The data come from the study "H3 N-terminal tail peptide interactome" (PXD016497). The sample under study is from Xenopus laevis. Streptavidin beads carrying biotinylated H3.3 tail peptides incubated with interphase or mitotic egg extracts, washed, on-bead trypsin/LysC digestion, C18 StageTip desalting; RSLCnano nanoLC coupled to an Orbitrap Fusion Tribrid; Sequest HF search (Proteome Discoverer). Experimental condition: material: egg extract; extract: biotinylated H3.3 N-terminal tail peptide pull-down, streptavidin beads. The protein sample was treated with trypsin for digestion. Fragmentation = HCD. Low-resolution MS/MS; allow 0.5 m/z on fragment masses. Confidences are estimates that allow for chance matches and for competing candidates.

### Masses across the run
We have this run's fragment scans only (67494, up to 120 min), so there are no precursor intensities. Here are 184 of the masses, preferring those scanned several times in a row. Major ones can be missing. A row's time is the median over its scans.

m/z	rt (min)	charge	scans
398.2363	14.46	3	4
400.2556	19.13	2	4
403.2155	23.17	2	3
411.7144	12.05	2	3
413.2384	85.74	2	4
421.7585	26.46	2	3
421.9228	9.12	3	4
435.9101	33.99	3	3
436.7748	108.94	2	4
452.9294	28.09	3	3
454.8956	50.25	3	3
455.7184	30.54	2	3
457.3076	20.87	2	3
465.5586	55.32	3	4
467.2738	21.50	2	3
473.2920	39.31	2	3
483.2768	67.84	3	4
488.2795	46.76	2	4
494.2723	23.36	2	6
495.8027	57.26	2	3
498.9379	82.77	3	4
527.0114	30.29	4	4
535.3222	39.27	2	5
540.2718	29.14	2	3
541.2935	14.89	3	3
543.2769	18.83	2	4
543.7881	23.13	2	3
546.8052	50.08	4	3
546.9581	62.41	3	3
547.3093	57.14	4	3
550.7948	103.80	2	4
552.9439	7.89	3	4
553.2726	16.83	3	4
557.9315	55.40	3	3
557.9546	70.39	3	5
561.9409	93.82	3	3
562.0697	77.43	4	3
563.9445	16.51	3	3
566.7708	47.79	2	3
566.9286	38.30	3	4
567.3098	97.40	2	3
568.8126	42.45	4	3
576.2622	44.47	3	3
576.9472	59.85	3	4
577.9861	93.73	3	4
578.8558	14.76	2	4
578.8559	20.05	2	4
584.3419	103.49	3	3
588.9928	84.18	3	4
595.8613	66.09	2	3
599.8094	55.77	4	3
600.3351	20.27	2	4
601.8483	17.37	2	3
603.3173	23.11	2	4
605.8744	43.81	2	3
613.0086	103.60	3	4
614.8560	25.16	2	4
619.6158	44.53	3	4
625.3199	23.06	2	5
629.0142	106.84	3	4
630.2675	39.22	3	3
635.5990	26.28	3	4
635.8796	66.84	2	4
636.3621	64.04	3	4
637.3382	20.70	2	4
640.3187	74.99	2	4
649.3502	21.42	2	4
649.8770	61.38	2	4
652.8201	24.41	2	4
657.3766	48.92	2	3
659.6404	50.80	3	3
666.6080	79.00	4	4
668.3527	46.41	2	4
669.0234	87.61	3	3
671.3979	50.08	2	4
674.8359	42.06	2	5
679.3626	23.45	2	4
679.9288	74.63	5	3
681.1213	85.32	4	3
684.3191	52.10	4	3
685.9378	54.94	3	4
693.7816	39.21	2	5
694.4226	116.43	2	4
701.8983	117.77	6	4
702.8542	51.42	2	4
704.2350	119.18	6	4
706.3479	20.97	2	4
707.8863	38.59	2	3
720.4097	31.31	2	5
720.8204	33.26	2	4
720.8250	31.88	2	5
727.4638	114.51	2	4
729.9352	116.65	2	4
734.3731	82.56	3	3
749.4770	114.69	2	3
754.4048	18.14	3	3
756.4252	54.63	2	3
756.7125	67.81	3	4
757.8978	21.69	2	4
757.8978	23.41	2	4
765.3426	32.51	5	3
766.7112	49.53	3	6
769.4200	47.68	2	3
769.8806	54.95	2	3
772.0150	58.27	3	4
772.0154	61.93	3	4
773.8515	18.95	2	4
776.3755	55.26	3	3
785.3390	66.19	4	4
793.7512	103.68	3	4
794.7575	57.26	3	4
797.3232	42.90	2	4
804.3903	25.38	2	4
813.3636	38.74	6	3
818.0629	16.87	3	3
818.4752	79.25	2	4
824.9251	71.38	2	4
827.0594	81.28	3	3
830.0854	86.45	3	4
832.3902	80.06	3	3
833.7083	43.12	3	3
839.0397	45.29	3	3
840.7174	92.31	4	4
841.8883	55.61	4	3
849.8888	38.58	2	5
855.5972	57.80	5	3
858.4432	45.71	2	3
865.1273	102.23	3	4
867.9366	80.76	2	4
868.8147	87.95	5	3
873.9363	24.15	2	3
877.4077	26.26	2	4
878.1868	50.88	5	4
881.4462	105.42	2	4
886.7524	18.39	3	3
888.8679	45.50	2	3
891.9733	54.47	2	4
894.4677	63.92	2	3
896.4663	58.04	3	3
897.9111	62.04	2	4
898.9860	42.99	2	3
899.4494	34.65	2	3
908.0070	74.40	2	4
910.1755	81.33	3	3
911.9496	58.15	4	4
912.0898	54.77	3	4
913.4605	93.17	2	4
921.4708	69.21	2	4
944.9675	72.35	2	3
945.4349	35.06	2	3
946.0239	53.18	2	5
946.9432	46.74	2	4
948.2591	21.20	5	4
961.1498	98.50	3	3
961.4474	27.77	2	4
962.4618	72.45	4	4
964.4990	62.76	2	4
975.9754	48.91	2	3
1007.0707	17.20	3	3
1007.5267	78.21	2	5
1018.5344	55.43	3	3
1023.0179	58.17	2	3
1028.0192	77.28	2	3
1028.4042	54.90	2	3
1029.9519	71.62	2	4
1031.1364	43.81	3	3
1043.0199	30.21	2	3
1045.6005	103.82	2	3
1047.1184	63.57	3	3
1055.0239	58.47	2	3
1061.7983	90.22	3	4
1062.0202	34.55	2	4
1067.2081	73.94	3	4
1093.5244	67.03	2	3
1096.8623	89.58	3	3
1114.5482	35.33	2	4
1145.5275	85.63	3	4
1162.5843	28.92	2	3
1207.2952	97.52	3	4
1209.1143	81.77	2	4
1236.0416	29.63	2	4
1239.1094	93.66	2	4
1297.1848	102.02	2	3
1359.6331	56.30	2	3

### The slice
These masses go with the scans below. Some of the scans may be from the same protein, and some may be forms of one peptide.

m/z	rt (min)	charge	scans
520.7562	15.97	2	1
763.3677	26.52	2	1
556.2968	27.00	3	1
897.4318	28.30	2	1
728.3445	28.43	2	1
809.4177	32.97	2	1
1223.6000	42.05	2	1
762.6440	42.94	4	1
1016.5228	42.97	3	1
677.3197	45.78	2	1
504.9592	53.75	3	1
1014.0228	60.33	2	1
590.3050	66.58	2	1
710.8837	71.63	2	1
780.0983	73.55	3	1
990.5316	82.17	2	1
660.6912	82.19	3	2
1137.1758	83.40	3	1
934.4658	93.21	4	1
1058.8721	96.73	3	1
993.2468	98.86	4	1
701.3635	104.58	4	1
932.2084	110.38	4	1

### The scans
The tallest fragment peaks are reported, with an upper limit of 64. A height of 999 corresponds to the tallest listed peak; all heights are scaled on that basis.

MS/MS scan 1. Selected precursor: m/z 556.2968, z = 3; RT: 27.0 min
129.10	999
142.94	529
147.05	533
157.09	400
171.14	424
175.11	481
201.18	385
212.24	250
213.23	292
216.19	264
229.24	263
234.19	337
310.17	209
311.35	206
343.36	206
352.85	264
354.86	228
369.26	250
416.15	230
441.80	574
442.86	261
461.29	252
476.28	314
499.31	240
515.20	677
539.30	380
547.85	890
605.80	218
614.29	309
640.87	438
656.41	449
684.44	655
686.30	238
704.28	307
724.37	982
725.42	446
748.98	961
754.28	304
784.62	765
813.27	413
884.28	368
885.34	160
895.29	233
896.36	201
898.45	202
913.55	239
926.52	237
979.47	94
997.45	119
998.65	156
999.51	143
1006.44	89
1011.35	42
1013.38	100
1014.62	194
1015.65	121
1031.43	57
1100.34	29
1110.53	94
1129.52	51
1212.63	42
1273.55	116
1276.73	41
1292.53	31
Fragment annotation: none
Hits: unidentified

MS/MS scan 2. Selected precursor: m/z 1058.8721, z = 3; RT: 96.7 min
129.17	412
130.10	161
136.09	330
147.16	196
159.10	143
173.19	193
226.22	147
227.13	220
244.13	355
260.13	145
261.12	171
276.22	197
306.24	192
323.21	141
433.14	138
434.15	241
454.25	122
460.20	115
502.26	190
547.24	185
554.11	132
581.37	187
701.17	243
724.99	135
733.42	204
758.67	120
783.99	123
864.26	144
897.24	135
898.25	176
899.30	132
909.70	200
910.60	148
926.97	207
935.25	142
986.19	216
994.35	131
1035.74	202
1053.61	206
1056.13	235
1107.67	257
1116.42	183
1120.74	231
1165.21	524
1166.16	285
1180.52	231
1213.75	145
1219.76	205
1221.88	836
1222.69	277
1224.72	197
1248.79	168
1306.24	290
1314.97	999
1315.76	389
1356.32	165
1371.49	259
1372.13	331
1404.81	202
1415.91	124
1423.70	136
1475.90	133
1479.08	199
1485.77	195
Fragment annotation: 147.16 [y1] | 260.13 [y2] | 502.26 [y4] | 1404.81 [y13] | 986.19 [y18++] | 1107.67 [y20++] | 1165.21 [y21++] | 1221.88 [y22++] | 1314.97 [y23++] | 1371.49 [y24++] | 306.24 [b3] | 434.15 [b4] | 547.24 [b5] | 733.42 [b6] | 994.35 [b17++] | 129.17 [y1-H2O]
Hits: {"TGFQLWLDENRPSILSENAGLDESEIIK": "90%"}
Source protein: WD repeat and HMG-box DNA-binding protein 1 (wdhd1, O13046)

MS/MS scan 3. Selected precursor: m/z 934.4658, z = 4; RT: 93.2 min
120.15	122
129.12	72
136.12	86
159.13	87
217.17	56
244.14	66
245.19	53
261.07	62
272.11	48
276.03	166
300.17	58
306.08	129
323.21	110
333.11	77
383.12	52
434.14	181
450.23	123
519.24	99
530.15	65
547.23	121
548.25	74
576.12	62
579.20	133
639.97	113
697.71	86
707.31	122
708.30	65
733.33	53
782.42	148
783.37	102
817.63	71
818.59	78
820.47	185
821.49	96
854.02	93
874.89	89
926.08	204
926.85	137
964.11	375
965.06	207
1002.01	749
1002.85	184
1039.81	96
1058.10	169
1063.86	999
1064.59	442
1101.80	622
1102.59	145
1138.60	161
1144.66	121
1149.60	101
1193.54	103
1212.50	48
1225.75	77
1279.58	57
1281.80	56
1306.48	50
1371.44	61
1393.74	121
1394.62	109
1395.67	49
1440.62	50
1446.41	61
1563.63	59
Relative to scan 2, this peptide measures about 560.24 Da heavier. The peaks in common include scan 2's b3, b4, b5 and b6. Moved by the same mass: that scan's y1 to 707.31 (y6 here), y2 to 820.47 (y7 here).
Fragment annotation: 450.23 [y4] | 579.20 [y5] | 707.31 [y6] | 820.47 [y7] | 1149.60 [y10] | 639.97 [y11++] | 1393.74 [y12] | 1563.63 [y14] | 782.42 [y14++] | 874.89 [y16++] | 1039.81 [y19++] | 964.11 [y26+++] | 1063.86 [y28+++] | 306.08 [b3] | 434.14 [b4] | 547.23 [b5] | 733.33 [b6] | 244.14 [y2-H2O] | 530.15 [b5-NH3] | 1440.62 [b12-NH3] | 519.24 [a5] | 120.15 [immonium F] | 708.30 [y6 iso1] | 821.49 [y7 iso1] | 1394.62 [y12 iso1]
Hits: {"TGFQLWLDENRPSILSENAGLDESEIIKEGMSR": "99%"}
Source protein: WD repeat and HMG-box DNA-binding protein 1 (wdhd1, O13046)

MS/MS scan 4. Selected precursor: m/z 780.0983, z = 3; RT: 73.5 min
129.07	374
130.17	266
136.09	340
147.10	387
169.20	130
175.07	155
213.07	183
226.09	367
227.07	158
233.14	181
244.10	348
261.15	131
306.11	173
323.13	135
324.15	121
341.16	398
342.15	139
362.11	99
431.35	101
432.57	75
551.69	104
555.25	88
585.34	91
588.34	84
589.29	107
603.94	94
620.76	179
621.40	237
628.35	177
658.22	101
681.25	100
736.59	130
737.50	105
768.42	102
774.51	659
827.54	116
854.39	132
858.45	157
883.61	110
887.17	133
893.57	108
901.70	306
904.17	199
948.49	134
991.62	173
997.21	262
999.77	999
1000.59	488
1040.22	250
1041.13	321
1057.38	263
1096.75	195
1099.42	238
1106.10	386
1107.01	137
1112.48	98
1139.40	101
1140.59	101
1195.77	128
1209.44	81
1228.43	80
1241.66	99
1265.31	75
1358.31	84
Fragment annotation: 147.10 [y1] | 431.35 [y4] | 658.22 [y6] | 620.76 [y11++] | 858.45 [y15++] | 901.70 [y16++] | 999.77 [y18++] | 1057.38 [y19++] | 226.09 [b2] | 341.16 [b3] | 1040.22 [b19++] | 129.07 [y1-H2O] | 323.13 [b3-H2O] | 1096.75 [b20++ or y20-H2O++] | 774.51 [precursor-H2O+++]
Hits: {"KPDPVSFVLDTPREVINGNIK": "98%"}
Source protein: Eukaryotic translation initiation factor 3 subunit G-A (eif3g-a, Q6DJI8)

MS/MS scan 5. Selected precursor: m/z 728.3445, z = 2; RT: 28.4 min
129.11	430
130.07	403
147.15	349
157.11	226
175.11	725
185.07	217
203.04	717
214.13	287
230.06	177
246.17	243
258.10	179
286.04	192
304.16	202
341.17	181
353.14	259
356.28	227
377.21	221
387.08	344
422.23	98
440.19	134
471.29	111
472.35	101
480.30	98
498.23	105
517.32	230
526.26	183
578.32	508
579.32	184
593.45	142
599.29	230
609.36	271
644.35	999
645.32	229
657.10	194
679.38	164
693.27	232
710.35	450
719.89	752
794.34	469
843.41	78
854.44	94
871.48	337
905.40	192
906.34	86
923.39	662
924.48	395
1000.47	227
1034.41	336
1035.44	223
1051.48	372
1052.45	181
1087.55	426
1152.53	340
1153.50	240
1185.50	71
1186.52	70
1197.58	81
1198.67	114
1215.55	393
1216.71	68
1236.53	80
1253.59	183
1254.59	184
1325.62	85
Fragment annotation: 147.15 [y1] | 246.17 [y2] | 578.32 [y5] | 693.27 [y6] | 794.34 [y7] | 923.39 [y8] | 1051.48 [y9] | 526.26 [y9++] | 1152.53 [y10] | 1253.59 [y11] | 203.04 [b2] | 304.16 [b3] | 129.11 [y1-H2O] | 356.28 [y3-H2O] | 905.40 [y8-H2O] | 1236.53 [y11-NH3] | 185.07 [b2-H2O] | 286.04 [b3-H2O] | 387.08 [b4-H2O] | 644.35 [b6-H2O] | 175.11 [a2] | 377.21 [a4] | 579.32 [y5 iso1] | 645.32 [b6-H2O iso1] | 906.34 [y8-H2O iso1] | 924.48 [y8 iso1] | 1052.45 [y9 iso1] | 1153.50 [y10 iso1]
Hits: {"MATTQETDGFQVK": "99%"}
Source protein: DM2 domain-containing protein (XELAEV_18043363mg, A0A974BWK0)

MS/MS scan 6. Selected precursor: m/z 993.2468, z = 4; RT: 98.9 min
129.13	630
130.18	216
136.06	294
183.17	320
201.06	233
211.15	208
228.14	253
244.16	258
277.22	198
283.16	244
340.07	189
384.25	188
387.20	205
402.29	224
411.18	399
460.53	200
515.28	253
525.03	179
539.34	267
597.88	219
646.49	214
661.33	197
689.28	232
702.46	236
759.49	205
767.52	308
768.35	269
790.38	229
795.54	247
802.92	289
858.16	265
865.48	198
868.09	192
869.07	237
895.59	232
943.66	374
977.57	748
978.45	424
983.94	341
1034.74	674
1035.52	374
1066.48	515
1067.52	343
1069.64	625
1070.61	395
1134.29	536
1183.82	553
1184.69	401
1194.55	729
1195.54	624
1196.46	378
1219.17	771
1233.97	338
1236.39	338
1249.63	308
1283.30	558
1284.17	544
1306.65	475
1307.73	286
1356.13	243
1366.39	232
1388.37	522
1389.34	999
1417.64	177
Fragment annotation: 767.52 [y6] | 384.25 [y6++] | 515.28 [y8++] | 1417.64 [y11] | 795.54 [y13++] | 869.07 [y14++] | 1034.74 [y17++] | 1134.29 [y19++] | 1183.82 [y20++] | 1219.17 [y21++] | 244.16 [b2] | 689.28 [b7] | 790.38 [b8] | 1066.48 [b10] | 1194.55 [b11] | 597.88 [b11++] | 646.49 [b12++] | 802.92 [b15++] | 129.13 [y1-H2O] | 228.14 [y2-H2O] | 865.48 [y7-NH3] | 283.16 [b3-H2O] | 661.33 [a7] | 1067.52 [b10 iso1] | 1195.54 [b11 iso1]
Hits: {"SRGMGTVTFEQPIEAVQAISMFN(deam)GQFLFDRPMHVK": "45%", "SRGMGTVTFEQPIEAVQAISMFNGQFLFDRPMHVK isolated at M+1": "35%", "SRGMGTVTFEQPIEAVQAISMFNGQ(deam)FLFDRPMHVK": "5%", "other": "15%"}
Source protein: MGC131089 protein (myef2.L, Q32NK0)

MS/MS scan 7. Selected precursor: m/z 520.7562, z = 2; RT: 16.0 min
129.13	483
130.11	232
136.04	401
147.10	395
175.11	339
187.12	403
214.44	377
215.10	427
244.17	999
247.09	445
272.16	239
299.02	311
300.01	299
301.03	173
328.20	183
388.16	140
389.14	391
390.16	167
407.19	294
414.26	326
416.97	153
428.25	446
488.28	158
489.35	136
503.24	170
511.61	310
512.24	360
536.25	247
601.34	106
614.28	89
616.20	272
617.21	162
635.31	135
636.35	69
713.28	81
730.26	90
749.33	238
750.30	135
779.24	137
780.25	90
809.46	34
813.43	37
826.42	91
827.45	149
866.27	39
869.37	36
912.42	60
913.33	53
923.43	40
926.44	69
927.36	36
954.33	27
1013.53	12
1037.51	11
Fragment annotation: 147.10 [y1] | 244.17 [y2] | 407.19 [y3] | 536.25 [y4] | 635.31 [y5] | 749.33 [y6] | 912.42 [y7] | 129.13 [y1-H2O] | 388.16 [b3-H2O] | 488.28 [b4-NH3] | 616.20 [b5-H2O] | 779.24 [b6-H2O] | 389.14 [b3-NH3 or y3-H2O] | 511.61 [precursor-H2O++] | 136.04 [immonium Y] | 636.35 [y5 iso1] | 750.30 [y6 iso1] | 780.25 [b6-H2O iso1]
Hits: {"QYNVEYPK": "99%"}
Source protein: Glutathione S-transferase 3, mitochondrial (mgst3.L, Q5PQ49)

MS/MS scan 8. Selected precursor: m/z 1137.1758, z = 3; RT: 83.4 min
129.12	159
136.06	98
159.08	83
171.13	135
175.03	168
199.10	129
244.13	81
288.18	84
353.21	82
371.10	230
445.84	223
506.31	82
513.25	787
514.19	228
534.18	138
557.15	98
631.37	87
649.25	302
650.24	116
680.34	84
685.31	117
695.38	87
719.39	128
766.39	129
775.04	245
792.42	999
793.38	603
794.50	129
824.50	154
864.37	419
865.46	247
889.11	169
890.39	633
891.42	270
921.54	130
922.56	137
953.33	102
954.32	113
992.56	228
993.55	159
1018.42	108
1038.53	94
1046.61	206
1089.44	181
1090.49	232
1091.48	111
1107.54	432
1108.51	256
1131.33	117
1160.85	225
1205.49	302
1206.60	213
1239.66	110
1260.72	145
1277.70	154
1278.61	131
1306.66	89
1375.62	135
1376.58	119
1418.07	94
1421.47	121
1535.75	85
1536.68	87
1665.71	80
Fragment annotation: 175.03 [y1] | 288.18 [y2] | 513.25 [y4] | 680.34 [y5] | 793.38 [y6] | 890.39 [y7] | 445.84 [y7++] | 1090.49 [y9] | 1205.49 [y10] | 1375.62 [y12] | 199.10 [b2] | 371.10 [b4] | 534.18 [b5] | 649.25 [b6] | 864.37 [b8] | 775.04 [b14++] | 824.50 [b15++] | 889.11 [b16++] | 953.33 [b17++] | 1018.42 [b18++] | 1046.61 [b19++] | 1160.85 [b21++] | 1260.72 [b23++] | 695.38 [y6-H3PO4] | 792.42 [y7-H3PO4] | 921.54 [y8-H3PO4] | 992.56 [y9-H3PO4] | 1107.54 [y10-H3PO4] | 1277.70 [y12-H3PO4] | 1535.75 [y14-H3PO4] | 922.56 [y16-H2O++] | 171.13 [a2] | 1131.33 [precursor-H2O+++] | 136.06 [immonium Y] | 159.08 [immonium W] | 514.19 [y4 iso1] | 650.24 [b6 iso1] | 794.50 [y6 iso1] | 865.46 [b8 iso1] | 891.42 [y7 iso1] | 993.55 [y9-H3PO4 iso1] | 1091.48 [y9 iso1] | 1108.51 [y10-H3PO4 iso1] | 1206.60 [y10 iso1] | 1278.61 [y12-H3PO4 iso1] | 1376.58 [y12 iso1] | 1536.68 [y14-H3PO4 iso1]
Hits: {"PTGDYDSKPSWADQVEEEGIDAEPLS(ph)PQIR": "99%"}
Source protein: Eukaryotic translation initiation factor 3 subunit G-A (eif3g-a, Q6DJI8)

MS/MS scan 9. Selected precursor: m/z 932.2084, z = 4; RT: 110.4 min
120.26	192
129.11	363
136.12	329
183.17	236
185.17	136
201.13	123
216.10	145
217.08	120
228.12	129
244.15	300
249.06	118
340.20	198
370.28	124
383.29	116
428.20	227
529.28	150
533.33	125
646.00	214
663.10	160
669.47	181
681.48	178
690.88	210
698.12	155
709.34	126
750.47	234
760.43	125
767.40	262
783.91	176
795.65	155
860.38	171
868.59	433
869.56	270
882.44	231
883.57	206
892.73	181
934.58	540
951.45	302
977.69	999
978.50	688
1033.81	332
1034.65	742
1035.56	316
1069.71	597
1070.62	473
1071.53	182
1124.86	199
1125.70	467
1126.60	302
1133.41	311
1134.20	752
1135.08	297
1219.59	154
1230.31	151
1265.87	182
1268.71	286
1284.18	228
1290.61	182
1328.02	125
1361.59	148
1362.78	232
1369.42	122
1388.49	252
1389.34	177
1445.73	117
Fragment annotation: 383.29 [y3] | 767.40 [y6] | 882.44 [y7] | 709.34 [y11++] | 868.59 [y14++] | 977.69 [y16++] | 1033.81 [y17++] | 1133.41 [y19++] | 1388.49 [y24++] | 951.45 [b9] | 1290.61 [b12] | 1361.59 [b13] | 681.48 [b13++] | 129.11 [y1-H2O] | 428.20 [b5-H2O] | 529.28 [b6-H2O] | 228.12 [b3-H2O or y2-H2O] | 1069.71 [y18++ or b20++] | 120.26 [immonium F]
Hits: {"GMGTVTFEQPIEAVQAISMFNGQFLFDRPMHVK": "90%"}
Source protein: MGC131089 protein (myef2.L, Q32NK0)

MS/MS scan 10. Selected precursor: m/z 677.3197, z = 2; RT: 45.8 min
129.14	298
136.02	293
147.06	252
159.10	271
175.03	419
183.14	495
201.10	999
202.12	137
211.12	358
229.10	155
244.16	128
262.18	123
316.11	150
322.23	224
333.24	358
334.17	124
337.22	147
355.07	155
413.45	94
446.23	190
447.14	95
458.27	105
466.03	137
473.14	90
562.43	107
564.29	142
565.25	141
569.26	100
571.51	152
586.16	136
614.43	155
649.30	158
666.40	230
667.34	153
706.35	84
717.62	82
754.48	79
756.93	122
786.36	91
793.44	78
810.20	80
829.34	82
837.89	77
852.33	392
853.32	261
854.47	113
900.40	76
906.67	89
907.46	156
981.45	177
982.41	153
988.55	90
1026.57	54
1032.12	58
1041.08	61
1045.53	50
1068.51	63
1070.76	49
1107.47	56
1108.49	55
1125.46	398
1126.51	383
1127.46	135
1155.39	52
Fragment annotation: 147.06 [y1] | 333.24 [y2] | 446.23 [y3] | 666.40 [y5] | 852.33 [y7] | 981.45 [y8] | 1068.51 [y9] | 1125.46 [y10] | 229.10 [b2] | 129.14 [y1-H2O] | 316.11 [y2-NH3] | 649.30 [y5-NH3] | 1107.47 [y10-H2O] | 211.12 [b2-H2O] | 355.07 [b4-H2O] | 201.10 [a2] | 136.02 [immonium Y] | 159.10 [immonium W] | 853.32 [y7 iso1]
Hits: {"EVGSEGEGYLWK": "99%"}
Source protein: Translation initiation factor eIF2B subunit epsilon (eif2b5.S, A0A974CRK6)

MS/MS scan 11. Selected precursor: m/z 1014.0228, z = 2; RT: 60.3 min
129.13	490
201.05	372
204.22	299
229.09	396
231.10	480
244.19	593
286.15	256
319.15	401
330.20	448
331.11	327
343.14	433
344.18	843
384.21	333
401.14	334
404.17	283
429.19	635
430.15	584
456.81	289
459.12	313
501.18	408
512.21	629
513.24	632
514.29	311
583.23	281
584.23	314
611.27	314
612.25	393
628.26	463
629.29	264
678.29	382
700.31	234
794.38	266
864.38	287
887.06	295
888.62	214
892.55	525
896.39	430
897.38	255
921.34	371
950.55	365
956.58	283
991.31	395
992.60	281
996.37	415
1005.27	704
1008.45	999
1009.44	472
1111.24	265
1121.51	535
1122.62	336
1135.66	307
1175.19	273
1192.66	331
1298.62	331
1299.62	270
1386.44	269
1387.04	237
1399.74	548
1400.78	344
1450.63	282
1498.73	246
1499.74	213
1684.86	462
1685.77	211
Fragment annotation: 204.22 [y2] | 404.17 [y4] | 794.38 [y7] | 1135.66 [y10] | 1298.62 [y11] | 1399.74 [y12] | 700.31 [y12++] | 1498.73 [y13] | 1684.86 [y15] | 956.58 [y17++] | 244.19 [b2] | 343.14 [b3] | 628.26 [b6] | 892.55 [b8] | 129.13 [y1-H2O] | 512.21 [b5-NH3] | 611.27 [b6-NH3] | 864.38 [a8] | 1005.27 [precursor-H2O++] | 1299.62 [y11 iso1] | 1400.78 [y12 iso1] | 1499.74 [y13 iso1] | 1685.77 [y15 iso1]
Hits: {"DKVGEVTYVELFKDAEGK": "99%"}
Source protein: MGC131089 protein (myef2.L, Q32NK0)

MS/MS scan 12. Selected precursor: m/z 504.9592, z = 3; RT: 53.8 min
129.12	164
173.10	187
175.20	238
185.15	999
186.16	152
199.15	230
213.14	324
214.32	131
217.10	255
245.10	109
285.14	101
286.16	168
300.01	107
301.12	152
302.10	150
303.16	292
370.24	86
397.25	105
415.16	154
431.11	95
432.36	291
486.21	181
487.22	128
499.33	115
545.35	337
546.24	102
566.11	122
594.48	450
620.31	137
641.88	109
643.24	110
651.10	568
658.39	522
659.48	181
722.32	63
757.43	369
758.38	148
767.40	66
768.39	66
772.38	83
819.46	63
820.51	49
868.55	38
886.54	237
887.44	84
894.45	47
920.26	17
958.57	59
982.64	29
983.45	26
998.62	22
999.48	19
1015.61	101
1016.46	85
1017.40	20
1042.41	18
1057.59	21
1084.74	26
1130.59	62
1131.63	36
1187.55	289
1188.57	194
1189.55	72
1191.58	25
Fragment annotation: 175.20 [y1] | 303.16 [y2] | 432.36 [y3] | 545.35 [y4] | 658.39 [y5] | 757.43 [y6] | 886.54 [y7] | 1015.61 [y8] | 1130.59 [y9] | 566.11 [y9++] | 1187.55 [y10] | 594.48 [y10++] | 651.10 [y11++] | 213.14 [b2] | 285.14 [y2-H2O] | 286.16 [y2-NH3] | 415.16 [y3-NH3] | 868.55 [y7-H2O] | 998.62 [y8-NH3] | 641.88 [y11-H2O++] | 185.15 [a2] | 546.24 [y4 iso1] | 659.48 [y5 iso1] | 758.38 [y6 iso1] | 887.44 [y7 iso1] | 1131.63 [y9 iso1] | 1188.57 [y10 iso1]
Hits: {"VLLGDEEVLLEKR": "99%"}
Source protein: Nuclear pore complex protein Nup85 (nup85, Q68FJ0)

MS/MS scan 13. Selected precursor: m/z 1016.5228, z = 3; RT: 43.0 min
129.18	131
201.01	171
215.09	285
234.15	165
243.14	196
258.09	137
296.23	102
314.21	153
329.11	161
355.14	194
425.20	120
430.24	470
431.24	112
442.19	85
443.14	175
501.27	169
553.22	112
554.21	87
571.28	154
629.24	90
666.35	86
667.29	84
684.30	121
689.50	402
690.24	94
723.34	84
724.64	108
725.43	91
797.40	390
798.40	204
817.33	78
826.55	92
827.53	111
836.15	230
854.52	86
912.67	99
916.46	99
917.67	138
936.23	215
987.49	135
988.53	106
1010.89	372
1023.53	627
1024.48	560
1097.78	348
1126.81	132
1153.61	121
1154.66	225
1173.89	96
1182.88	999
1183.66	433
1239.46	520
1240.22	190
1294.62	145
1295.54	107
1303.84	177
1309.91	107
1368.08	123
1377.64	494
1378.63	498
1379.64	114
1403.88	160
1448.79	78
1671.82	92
Fragment annotation: 234.15 [y2] | 430.24 [y4] | 501.27 [y5] | 629.24 [y6] | 797.40 [y8] | 1023.53 [y10] | 1377.64 [y14] | 689.50 [y14++] | 1448.79 [y15] | 917.67 [y18++] | 1097.78 [y22++] | 1182.88 [y24++] | 1239.46 [y25++] | 1368.08 [y27++] | 243.14 [b2] | 314.21 [b3] | 443.14 [b4] | 571.28 [b5] | 684.30 [b6] | 854.52 [b8] | 836.15 [b16++] | 1309.91 [b26++] | 296.23 [b3-H2O] | 425.20 [b4-H2O] | 553.22 [b5-H2O] | 666.35 [b6-H2O] | 723.34 [b7-H2O] | 215.09 [a2] | 1294.62 [y26-NH3++ or y26-H2O++] | 1010.89 [precursor-H2O+++] | 431.24 [y4 iso1] | 798.40 [y8 iso1] | 1378.63 [y14 iso1]
Hits: {"ELAEQLGLSTGDKEKAPGAEPEPAQAPVSK": "99%"}
Source protein: Eukaryotic translation initiation factor 3 subunit G-A (eif3g-a, Q6DJI8)

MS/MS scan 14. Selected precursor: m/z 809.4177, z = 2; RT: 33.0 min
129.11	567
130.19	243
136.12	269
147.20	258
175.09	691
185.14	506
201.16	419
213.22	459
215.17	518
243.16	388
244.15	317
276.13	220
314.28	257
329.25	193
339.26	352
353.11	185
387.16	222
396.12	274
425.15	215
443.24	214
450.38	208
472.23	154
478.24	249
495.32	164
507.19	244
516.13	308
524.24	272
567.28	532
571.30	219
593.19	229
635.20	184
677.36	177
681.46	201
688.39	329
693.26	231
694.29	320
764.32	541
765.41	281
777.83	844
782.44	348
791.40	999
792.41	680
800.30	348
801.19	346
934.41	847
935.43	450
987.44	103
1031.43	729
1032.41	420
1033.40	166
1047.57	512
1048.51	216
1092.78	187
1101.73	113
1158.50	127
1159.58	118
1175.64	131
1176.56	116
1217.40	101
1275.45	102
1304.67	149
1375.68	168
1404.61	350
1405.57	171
Relative to scan 13, the neutral mass is about 1429.73 Da lighter. Shared peaks include scan 13's b2, b3, b4 and b5. Moved by the same mass, divided by the ion's charge: that scan's y25++ to 524.24 (y10++ here).
Fragment annotation: 147.20 [y1] | 276.13 [y2] | 677.36 [y6] | 764.32 [y7] | 934.41 [y9] | 1047.57 [y10] | 524.24 [y10++] | 1175.64 [y11] | 1304.67 [y12] | 1375.68 [y13] | 688.39 [y13++] | 243.16 [b2] | 314.28 [b3] | 443.24 [b4] | 571.30 [b5] | 129.11 [y1-H2O] | 387.16 [y3-NH3] | 1158.50 [y11-NH3] | 425.15 [b4-H2O] | 215.17 [a2] | 800.30 [precursor-H2O++] | 765.41 [y7 iso1] | 935.43 [y9 iso1] | 1048.51 [y10 iso1] | 1159.58 [y11-NH3 iso1] | 1176.56 [y11 iso1]
Hits: {"ELAEQLGLSTGDKEK": "99%"}
Source protein: Eukaryotic translation initiation factor 3 subunit G-A (eif3g-a, Q6DJI8)

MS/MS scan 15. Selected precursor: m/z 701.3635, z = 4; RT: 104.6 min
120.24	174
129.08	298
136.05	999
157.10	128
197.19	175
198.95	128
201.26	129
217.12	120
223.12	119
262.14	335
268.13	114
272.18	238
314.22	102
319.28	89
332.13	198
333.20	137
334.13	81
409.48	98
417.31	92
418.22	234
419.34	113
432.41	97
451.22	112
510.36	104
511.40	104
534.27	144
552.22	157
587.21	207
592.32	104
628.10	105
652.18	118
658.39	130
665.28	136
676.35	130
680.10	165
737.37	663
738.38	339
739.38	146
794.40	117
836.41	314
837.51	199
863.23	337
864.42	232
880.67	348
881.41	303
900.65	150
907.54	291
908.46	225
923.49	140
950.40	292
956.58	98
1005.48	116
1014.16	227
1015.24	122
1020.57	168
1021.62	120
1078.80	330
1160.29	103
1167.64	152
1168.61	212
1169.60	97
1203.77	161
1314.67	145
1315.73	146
Fragment annotation: 272.18 [y2] | 510.36 [y4] | 737.37 [y7] | 836.41 [y8] | 907.54 [y9] | 1020.57 [y10] | 1167.64 [y11] | 587.21 [y16+++] | 1005.48 [y18++] | 451.22 [b4] | 552.22 [b5] | 665.28 [b6] | 794.40 [b7] | 881.41 [b8] | 157.10 [y1-H2O] | 534.27 [b5-H2O] | 1314.67 [y12 or b24++] | 136.05 [immonium Y] | 738.38 [y7 iso1] | 837.51 [y8 iso1] | 1021.62 [y10 iso1]
Hits: {"AHQNTLESYPSFLFFLAVGGLTHPR": "99%"}
Source protein: Glutathione S-transferase 3, mitochondrial (mgst3.L, Q5PQ49)

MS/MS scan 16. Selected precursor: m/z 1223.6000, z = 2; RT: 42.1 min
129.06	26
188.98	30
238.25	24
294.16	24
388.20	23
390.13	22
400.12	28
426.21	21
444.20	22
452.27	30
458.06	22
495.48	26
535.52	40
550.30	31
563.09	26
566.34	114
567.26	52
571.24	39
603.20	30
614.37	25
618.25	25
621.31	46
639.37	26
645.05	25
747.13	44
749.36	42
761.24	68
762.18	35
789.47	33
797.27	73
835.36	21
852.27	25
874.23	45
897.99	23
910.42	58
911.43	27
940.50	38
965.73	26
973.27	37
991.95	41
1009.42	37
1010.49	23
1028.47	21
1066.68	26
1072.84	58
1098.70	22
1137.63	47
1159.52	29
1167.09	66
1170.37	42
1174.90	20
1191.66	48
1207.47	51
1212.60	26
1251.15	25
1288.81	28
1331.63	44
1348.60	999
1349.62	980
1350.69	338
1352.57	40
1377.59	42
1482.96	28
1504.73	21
Fragment annotation: none
Hits: not identified

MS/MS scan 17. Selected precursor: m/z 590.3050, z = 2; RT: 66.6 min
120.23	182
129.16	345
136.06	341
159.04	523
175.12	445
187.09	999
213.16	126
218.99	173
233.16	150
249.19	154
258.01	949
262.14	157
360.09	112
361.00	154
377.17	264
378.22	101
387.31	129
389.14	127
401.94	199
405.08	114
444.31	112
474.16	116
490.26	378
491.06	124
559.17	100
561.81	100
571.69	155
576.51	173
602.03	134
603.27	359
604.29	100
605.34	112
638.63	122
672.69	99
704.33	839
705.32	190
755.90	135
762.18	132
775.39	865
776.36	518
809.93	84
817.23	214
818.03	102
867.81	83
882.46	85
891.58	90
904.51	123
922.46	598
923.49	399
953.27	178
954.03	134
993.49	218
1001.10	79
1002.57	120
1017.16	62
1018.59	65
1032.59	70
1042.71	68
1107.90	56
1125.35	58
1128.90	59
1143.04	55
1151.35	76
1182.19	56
Fragment annotation: 175.12 [y1] | 377.17 [y3] | 490.26 [y4] | 603.27 [y5] | 704.33 [y6] | 775.39 [y7] | 922.46 [y8] | 993.49 [y9] | 187.09 [b2] | 258.01 [b3] | 405.08 [b4] | 360.09 [y3-NH3] | 559.17 [b6-H2O] | 159.04 [a2] | 604.29 [y5 iso1] | 705.32 [y6 iso1] | 776.36 [y7 iso1] | 923.49 [y8 iso1]
Hits: {"DAAFATLISDR": "99%"}
Source protein: Nuclear pore complex protein Nup85 (nup85, Q68FJ0)

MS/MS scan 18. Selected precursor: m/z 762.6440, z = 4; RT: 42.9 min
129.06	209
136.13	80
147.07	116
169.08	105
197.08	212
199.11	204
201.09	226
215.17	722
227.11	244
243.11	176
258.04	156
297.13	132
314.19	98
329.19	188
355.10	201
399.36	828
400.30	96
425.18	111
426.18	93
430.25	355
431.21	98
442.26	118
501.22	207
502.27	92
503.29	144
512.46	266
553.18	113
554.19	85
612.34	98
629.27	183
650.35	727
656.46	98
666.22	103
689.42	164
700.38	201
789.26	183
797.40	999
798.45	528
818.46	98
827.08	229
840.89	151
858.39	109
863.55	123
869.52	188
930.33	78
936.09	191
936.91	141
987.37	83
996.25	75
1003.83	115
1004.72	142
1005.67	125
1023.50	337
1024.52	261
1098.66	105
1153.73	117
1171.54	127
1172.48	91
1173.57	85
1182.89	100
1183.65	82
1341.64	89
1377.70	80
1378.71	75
Same neutral mass as scan 13, at another charge and at about the same time. Recurring here: scan 13's y4, y5, y6, y8, y10, y14, y14++ and y24++.
Fragment annotation: 147.07 [y1] | 430.25 [y4] | 501.22 [y5] | 629.27 [y6] | 700.38 [y7] | 797.40 [y8] | 399.36 [y8++] | 1023.50 [y10] | 512.46 [y10++] | 1377.70 [y14] | 689.42 [y14++] | 650.35 [y19+++] | 1182.89 [y24++] | 936.09 [y28+++] | 243.11 [b2] | 314.19 [b3] | 129.06 [y1-H2O] | 425.18 [b4-H2O] | 553.18 [b5-H2O] | 666.22 [b6-H2O] | 215.17 [a2] | 431.21 [y4 iso1] | 502.27 [y5 iso1] | 798.45 [y8 iso1] | 1378.71 [y14 iso1]
Hits: {"ELAEQLGLSTGDKEKAPGAEPEPAQAPVSK": "99%"}
Source protein: Eukaryotic translation initiation factor 3 subunit G-A (eif3g-a, Q6DJI8)

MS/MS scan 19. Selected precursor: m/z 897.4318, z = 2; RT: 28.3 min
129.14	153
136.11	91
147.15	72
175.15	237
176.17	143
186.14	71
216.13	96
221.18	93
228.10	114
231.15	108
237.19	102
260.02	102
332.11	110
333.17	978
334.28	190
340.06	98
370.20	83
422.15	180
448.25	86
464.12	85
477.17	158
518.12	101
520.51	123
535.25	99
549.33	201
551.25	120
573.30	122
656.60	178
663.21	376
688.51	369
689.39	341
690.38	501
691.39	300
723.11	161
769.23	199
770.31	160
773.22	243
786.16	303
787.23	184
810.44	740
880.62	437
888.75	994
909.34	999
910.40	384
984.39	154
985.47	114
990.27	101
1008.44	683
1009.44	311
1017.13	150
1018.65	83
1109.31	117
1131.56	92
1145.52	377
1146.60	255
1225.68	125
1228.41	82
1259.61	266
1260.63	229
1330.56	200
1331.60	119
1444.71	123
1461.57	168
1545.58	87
Fragment annotation: 175.15 [y1] | 333.17 [y3] | 448.25 [y4] | 549.33 [y5] | 663.21 [y6] | 810.44 [y7] | 909.34 [y8] | 1008.44 [y9] | 1145.52 [y10] | 573.30 [y10++] | 1259.61 [y11] | 1330.56 [y12] | 1444.71 [y13] | 723.11 [y13++] | 1545.58 [y14] | 464.12 [b4] | 535.25 [b5] | 786.16 [b7] | 984.39 [b9] | 1131.56 [b10] | 1461.57 [b13] | 231.15 [b2-H2O] | 332.11 [b3-H2O] | 518.12 [b5-NH3] | 769.23 [b7-NH3] | 1228.41 [b11-NH3] | 221.18 [a2] | 888.75 [precursor-H2O++] | 787.23 [b7 iso1] | 910.40 [y8 iso1] | 985.47 [b9 iso1] | 1009.44 [y9 iso1] | 1146.60 [y10 iso1] | 1260.63 [y11 iso1] | 1331.60 [y12 iso1]
Hits: {"FTTNANHVVFNTDGTR": "99%"}
Source protein: WD repeat and HMG-box DNA-binding protein 1 (wdhd1, O13046)

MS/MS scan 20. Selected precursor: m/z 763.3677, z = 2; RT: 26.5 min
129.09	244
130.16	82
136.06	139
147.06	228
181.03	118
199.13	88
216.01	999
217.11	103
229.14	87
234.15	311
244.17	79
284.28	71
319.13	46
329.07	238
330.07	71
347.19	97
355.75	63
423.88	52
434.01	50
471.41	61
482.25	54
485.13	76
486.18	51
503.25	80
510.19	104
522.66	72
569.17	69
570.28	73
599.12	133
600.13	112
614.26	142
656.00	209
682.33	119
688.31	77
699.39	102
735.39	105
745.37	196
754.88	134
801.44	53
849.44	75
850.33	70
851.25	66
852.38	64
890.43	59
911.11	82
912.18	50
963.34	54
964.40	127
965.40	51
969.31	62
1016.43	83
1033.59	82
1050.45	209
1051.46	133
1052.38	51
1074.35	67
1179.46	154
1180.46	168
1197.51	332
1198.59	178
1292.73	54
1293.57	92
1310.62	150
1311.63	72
Fragment annotation: 147.06 [y1] | 234.15 [y2] | 347.19 [y3] | 510.19 [y4] | 849.44 [y7] | 963.34 [y8] | 482.25 [y8++] | 1050.45 [y9] | 1197.51 [y10] | 1310.62 [y11] | 656.00 [y11++] | 216.01 [b2] | 329.07 [b3] | 1016.43 [b9] | 1179.46 [b10] | 129.09 [y1-H2O] | 1180.46 [y10-NH3] | 1293.57 [y11-NH3] | 199.13 [b2-NH3] | 136.06 [immonium Y] | 1051.46 [y9 iso1] | 1198.59 [y10 iso1] | 1311.63 [y11 iso1]
Hits: {"SQIFSNHSDYLSK": "99%"}
Source protein: WD repeat and HMG-box DNA-binding protein 1 (wdhd1, O13046)

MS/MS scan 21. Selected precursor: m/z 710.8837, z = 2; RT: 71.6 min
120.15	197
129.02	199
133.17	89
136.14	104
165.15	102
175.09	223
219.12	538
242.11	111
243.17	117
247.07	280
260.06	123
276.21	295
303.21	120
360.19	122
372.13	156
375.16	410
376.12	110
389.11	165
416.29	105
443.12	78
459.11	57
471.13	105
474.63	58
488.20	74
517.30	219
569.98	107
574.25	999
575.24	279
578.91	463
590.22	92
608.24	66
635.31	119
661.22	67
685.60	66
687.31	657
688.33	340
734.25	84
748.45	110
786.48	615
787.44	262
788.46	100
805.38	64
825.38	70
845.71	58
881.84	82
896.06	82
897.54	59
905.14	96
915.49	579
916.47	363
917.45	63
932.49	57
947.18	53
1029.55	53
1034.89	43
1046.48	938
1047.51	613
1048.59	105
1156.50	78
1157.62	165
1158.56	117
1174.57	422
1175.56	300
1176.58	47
Fragment annotation: 175.09 [y1] | 303.21 [y2] | 416.29 [y3] | 517.30 [y4] | 574.25 [y5] | 687.31 [y6] | 786.48 [y7] | 915.49 [y8] | 1046.48 [y9] | 1174.57 [y10] | 661.22 [y11++] | 247.07 [b2] | 375.16 [b3] | 635.31 [b5] | 734.25 [b6] | 897.54 [y8-H2O] | 1029.55 [y9-NH3] | 1156.50 [y10-H2O] | 1157.62 [y10-NH3] | 578.91 [y10-H2O++] | 488.20 [b4-H2O] | 219.12 [a2] | 120.15 [immonium F] | 376.12 [b3 iso1] | 575.24 [y5 iso1] | 688.33 [y6 iso1] | 787.44 [y7 iso1] | 916.47 [y8 iso1] | 1047.51 [y9 iso1] | 1158.56 [y10-NH3 iso1] | 1175.56 [y10 iso1]
Hits: {"VFQMEVLGTLQR": "99%"}
Source protein: Translation initiation factor eIF2B subunit epsilon (eif2b5.S, A0A974CRK6)

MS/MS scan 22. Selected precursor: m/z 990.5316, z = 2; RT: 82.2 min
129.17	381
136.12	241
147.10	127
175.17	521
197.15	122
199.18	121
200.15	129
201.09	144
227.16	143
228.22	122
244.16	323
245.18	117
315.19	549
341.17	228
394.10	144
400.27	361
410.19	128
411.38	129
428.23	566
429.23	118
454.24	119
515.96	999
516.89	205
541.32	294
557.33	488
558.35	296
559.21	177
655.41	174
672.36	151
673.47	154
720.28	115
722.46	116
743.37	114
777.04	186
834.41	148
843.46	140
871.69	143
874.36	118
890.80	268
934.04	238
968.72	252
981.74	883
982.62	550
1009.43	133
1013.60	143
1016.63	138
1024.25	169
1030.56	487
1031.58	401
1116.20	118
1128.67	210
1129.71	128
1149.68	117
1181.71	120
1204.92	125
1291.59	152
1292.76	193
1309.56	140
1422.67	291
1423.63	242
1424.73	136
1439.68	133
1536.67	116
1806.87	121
Fragment annotation: 175.17 [y1] | 557.33 [y4] | 1030.56 [y9] | 515.96 [y9++] | 1439.68 [y12] | 720.28 [y12++] | 777.04 [y13++] | 890.80 [y15++] | 934.04 [y16++] | 201.09 [b2] | 315.19 [b3] | 428.23 [b4] | 541.32 [b5] | 1536.67 [b14] | 843.46 [y7-NH3] | 1013.60 [y9-NH3] | 1128.67 [y10-NH3] | 1422.67 [y12-NH3] | 410.19 [b4-H2O] | 400.27 [a4] | 655.41 [y5-NH3 or b6-NH3] | 672.36 [b6 or y5] | 1291.59 [b12-NH3 or y11-NH3] | 981.74 [precursor-H2O++] | 136.12 [immonium Y] | 429.23 [b4 iso1] | 1031.58 [y9 iso1] | 1129.71 [y10-NH3 iso1]
Hits: {"ISNLLMYDAVTSDILRR": "99%"}
Source protein: Translation initiation factor eIF2B subunit epsilon (eif2b5.S, A0A974CRK6)

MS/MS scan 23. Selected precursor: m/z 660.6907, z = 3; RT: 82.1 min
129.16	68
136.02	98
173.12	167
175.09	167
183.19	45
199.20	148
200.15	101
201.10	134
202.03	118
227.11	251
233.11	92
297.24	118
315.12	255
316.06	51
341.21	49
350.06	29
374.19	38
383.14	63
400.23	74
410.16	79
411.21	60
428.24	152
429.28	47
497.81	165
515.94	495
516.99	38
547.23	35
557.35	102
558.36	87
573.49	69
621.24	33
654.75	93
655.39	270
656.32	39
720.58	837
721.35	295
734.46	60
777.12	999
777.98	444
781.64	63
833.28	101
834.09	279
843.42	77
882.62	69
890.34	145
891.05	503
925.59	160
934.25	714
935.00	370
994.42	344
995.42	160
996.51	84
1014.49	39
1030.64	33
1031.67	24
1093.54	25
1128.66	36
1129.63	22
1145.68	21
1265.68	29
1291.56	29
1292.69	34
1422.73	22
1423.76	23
The same neutral mass as scan 22, at another charge and at about the same time. Shared peaks include that scan's y1, y4, y9, y9++, y12++, y13++, y15++ and y16++.
Fragment annotation: 175.09 [y1] | 557.35 [y4] | 1030.64 [y9] | 515.94 [y9++] | 1145.68 [y10] | 573.49 [y10++] | 720.58 [y12++] | 777.12 [y13++] | 833.28 [y14++] | 890.34 [y15++] | 934.25 [y16++] | 201.10 [b2] | 315.12 [b3] | 428.24 [b4] | 1423.76 [b13] | 843.42 [y7-NH3] | 1128.66 [y10-NH3] | 1422.73 [y12-NH3] | 410.16 [b4-H2O] | 173.12 [a2] | 400.23 [a4] | 136.02 [immonium Y] | 429.28 [b4 iso1] | 1031.67 [y9 iso1] | 1129.63 [y10-NH3 iso1]
Hits: {"ISNLLMYDAVTSDILRR": "99%"}
Source protein: Translation initiation factor eIF2B subunit epsilon (eif2b5.S, A0A974CRK6)

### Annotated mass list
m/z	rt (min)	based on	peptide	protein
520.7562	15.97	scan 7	QYNVEYPK	mgst3.L
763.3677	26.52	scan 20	SQIFSNHSDYLSK	wdhd1
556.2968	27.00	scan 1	unassigned	-
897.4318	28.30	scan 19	FTTNANHVVFNTDGTR	wdhd1
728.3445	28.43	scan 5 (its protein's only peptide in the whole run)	MATTQETDGFQVK	DM2 domain-containing protein (A0A974BWK0) (rests on one peptide)
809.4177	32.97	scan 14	ELAEQLGLSTGDKEK	eif3g-a
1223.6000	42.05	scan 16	unassigned	-
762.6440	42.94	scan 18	ELAEQLGLSTGDKEKAPGAEPEPAQAPVSK	eif3g-a
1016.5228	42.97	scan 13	ELAEQLGLSTGDKEKAPGAEPEPAQAPVSK	eif3g-a
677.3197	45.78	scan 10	EVGSEGEGYLWK	eif2b5.S
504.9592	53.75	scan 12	VLLGDEEVLLEKR	nup85
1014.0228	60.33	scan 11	DKVGEVTYVELFKDAEGK	myef2.L
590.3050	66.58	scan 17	DAAFATLISDR	nup85
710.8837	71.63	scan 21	VFQMEVLGTLQR	eif2b5.S
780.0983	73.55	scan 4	KPDPVSFVLDTPREVINGNIK	eif3g-a
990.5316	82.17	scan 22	ISNLLMYDAVTSDILRR	eif2b5.S
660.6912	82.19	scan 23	ISNLLMYDAVTSDILRR	eif2b5.S
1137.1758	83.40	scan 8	PTGDYDSKPSWADQVEEEGIDAEPLS(ph)PQIR	eif3g-a
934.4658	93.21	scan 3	TGFQLWLDENRPSILSENAGLDESEIIKEGMSR	wdhd1
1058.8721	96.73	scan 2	TGFQLWLDENRPSILSENAGLDESEIIK	wdhd1
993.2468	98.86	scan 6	SRGMGTVTFEQPIEAVQAISMFN(deam)GQFLFDRPMHVK (modification uncertain)	myef2.L
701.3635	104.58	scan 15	AHQNTLESYPSFLFFLAVGGLTHPR	mgst3.L
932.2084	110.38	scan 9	GMGTVTFEQPIEAVQAISMFNGQFLFDRPMHVK	myef2.L

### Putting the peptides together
- Scans 2, 3, 19 and 20: 4 peptides of WD repeat and HMG-box DNA-binding protein 1 (wdhd1, O13046). These scans cover residues 93-108, 723-735 and 1017-1049 of its 1127 residues.
- Scans 4, 8, 13, 14 and 18: 4 peptides of Eukaryotic translation initiation factor 3 subunit G-A (eif3g-a, Q6DJI8). These scans cover residues 2-52 and 168-197 of its 308 residues.
- Scans 6, 9 and 11: 3 peptides of MGC131089 protein (myef2.L, Q32NK0). These scans cover residues 151-168 and 304-338 of its 673 residues.
- Scans 7 and 15: 2 peptides of Glutathione S-transferase 3, mitochondrial (mgst3.L, Q5PQ49). These scans cover residues 35-42 and 60-84 of its 147 residues.
- Scans 10, 21, 22 and 23: 3 peptides of Translation initiation factor eIF2B subunit epsilon (eif2b5.S, A0A974CRK6). These scans cover residues 277-293, 463-474 and 528-539 of its 697 residues.
- Scans 12 and 17: 2 peptides of Nuclear pore complex protein Nup85 (nup85, Q68FJ0). These scans cover residues 284-296 and 493-503 of its 653 residues.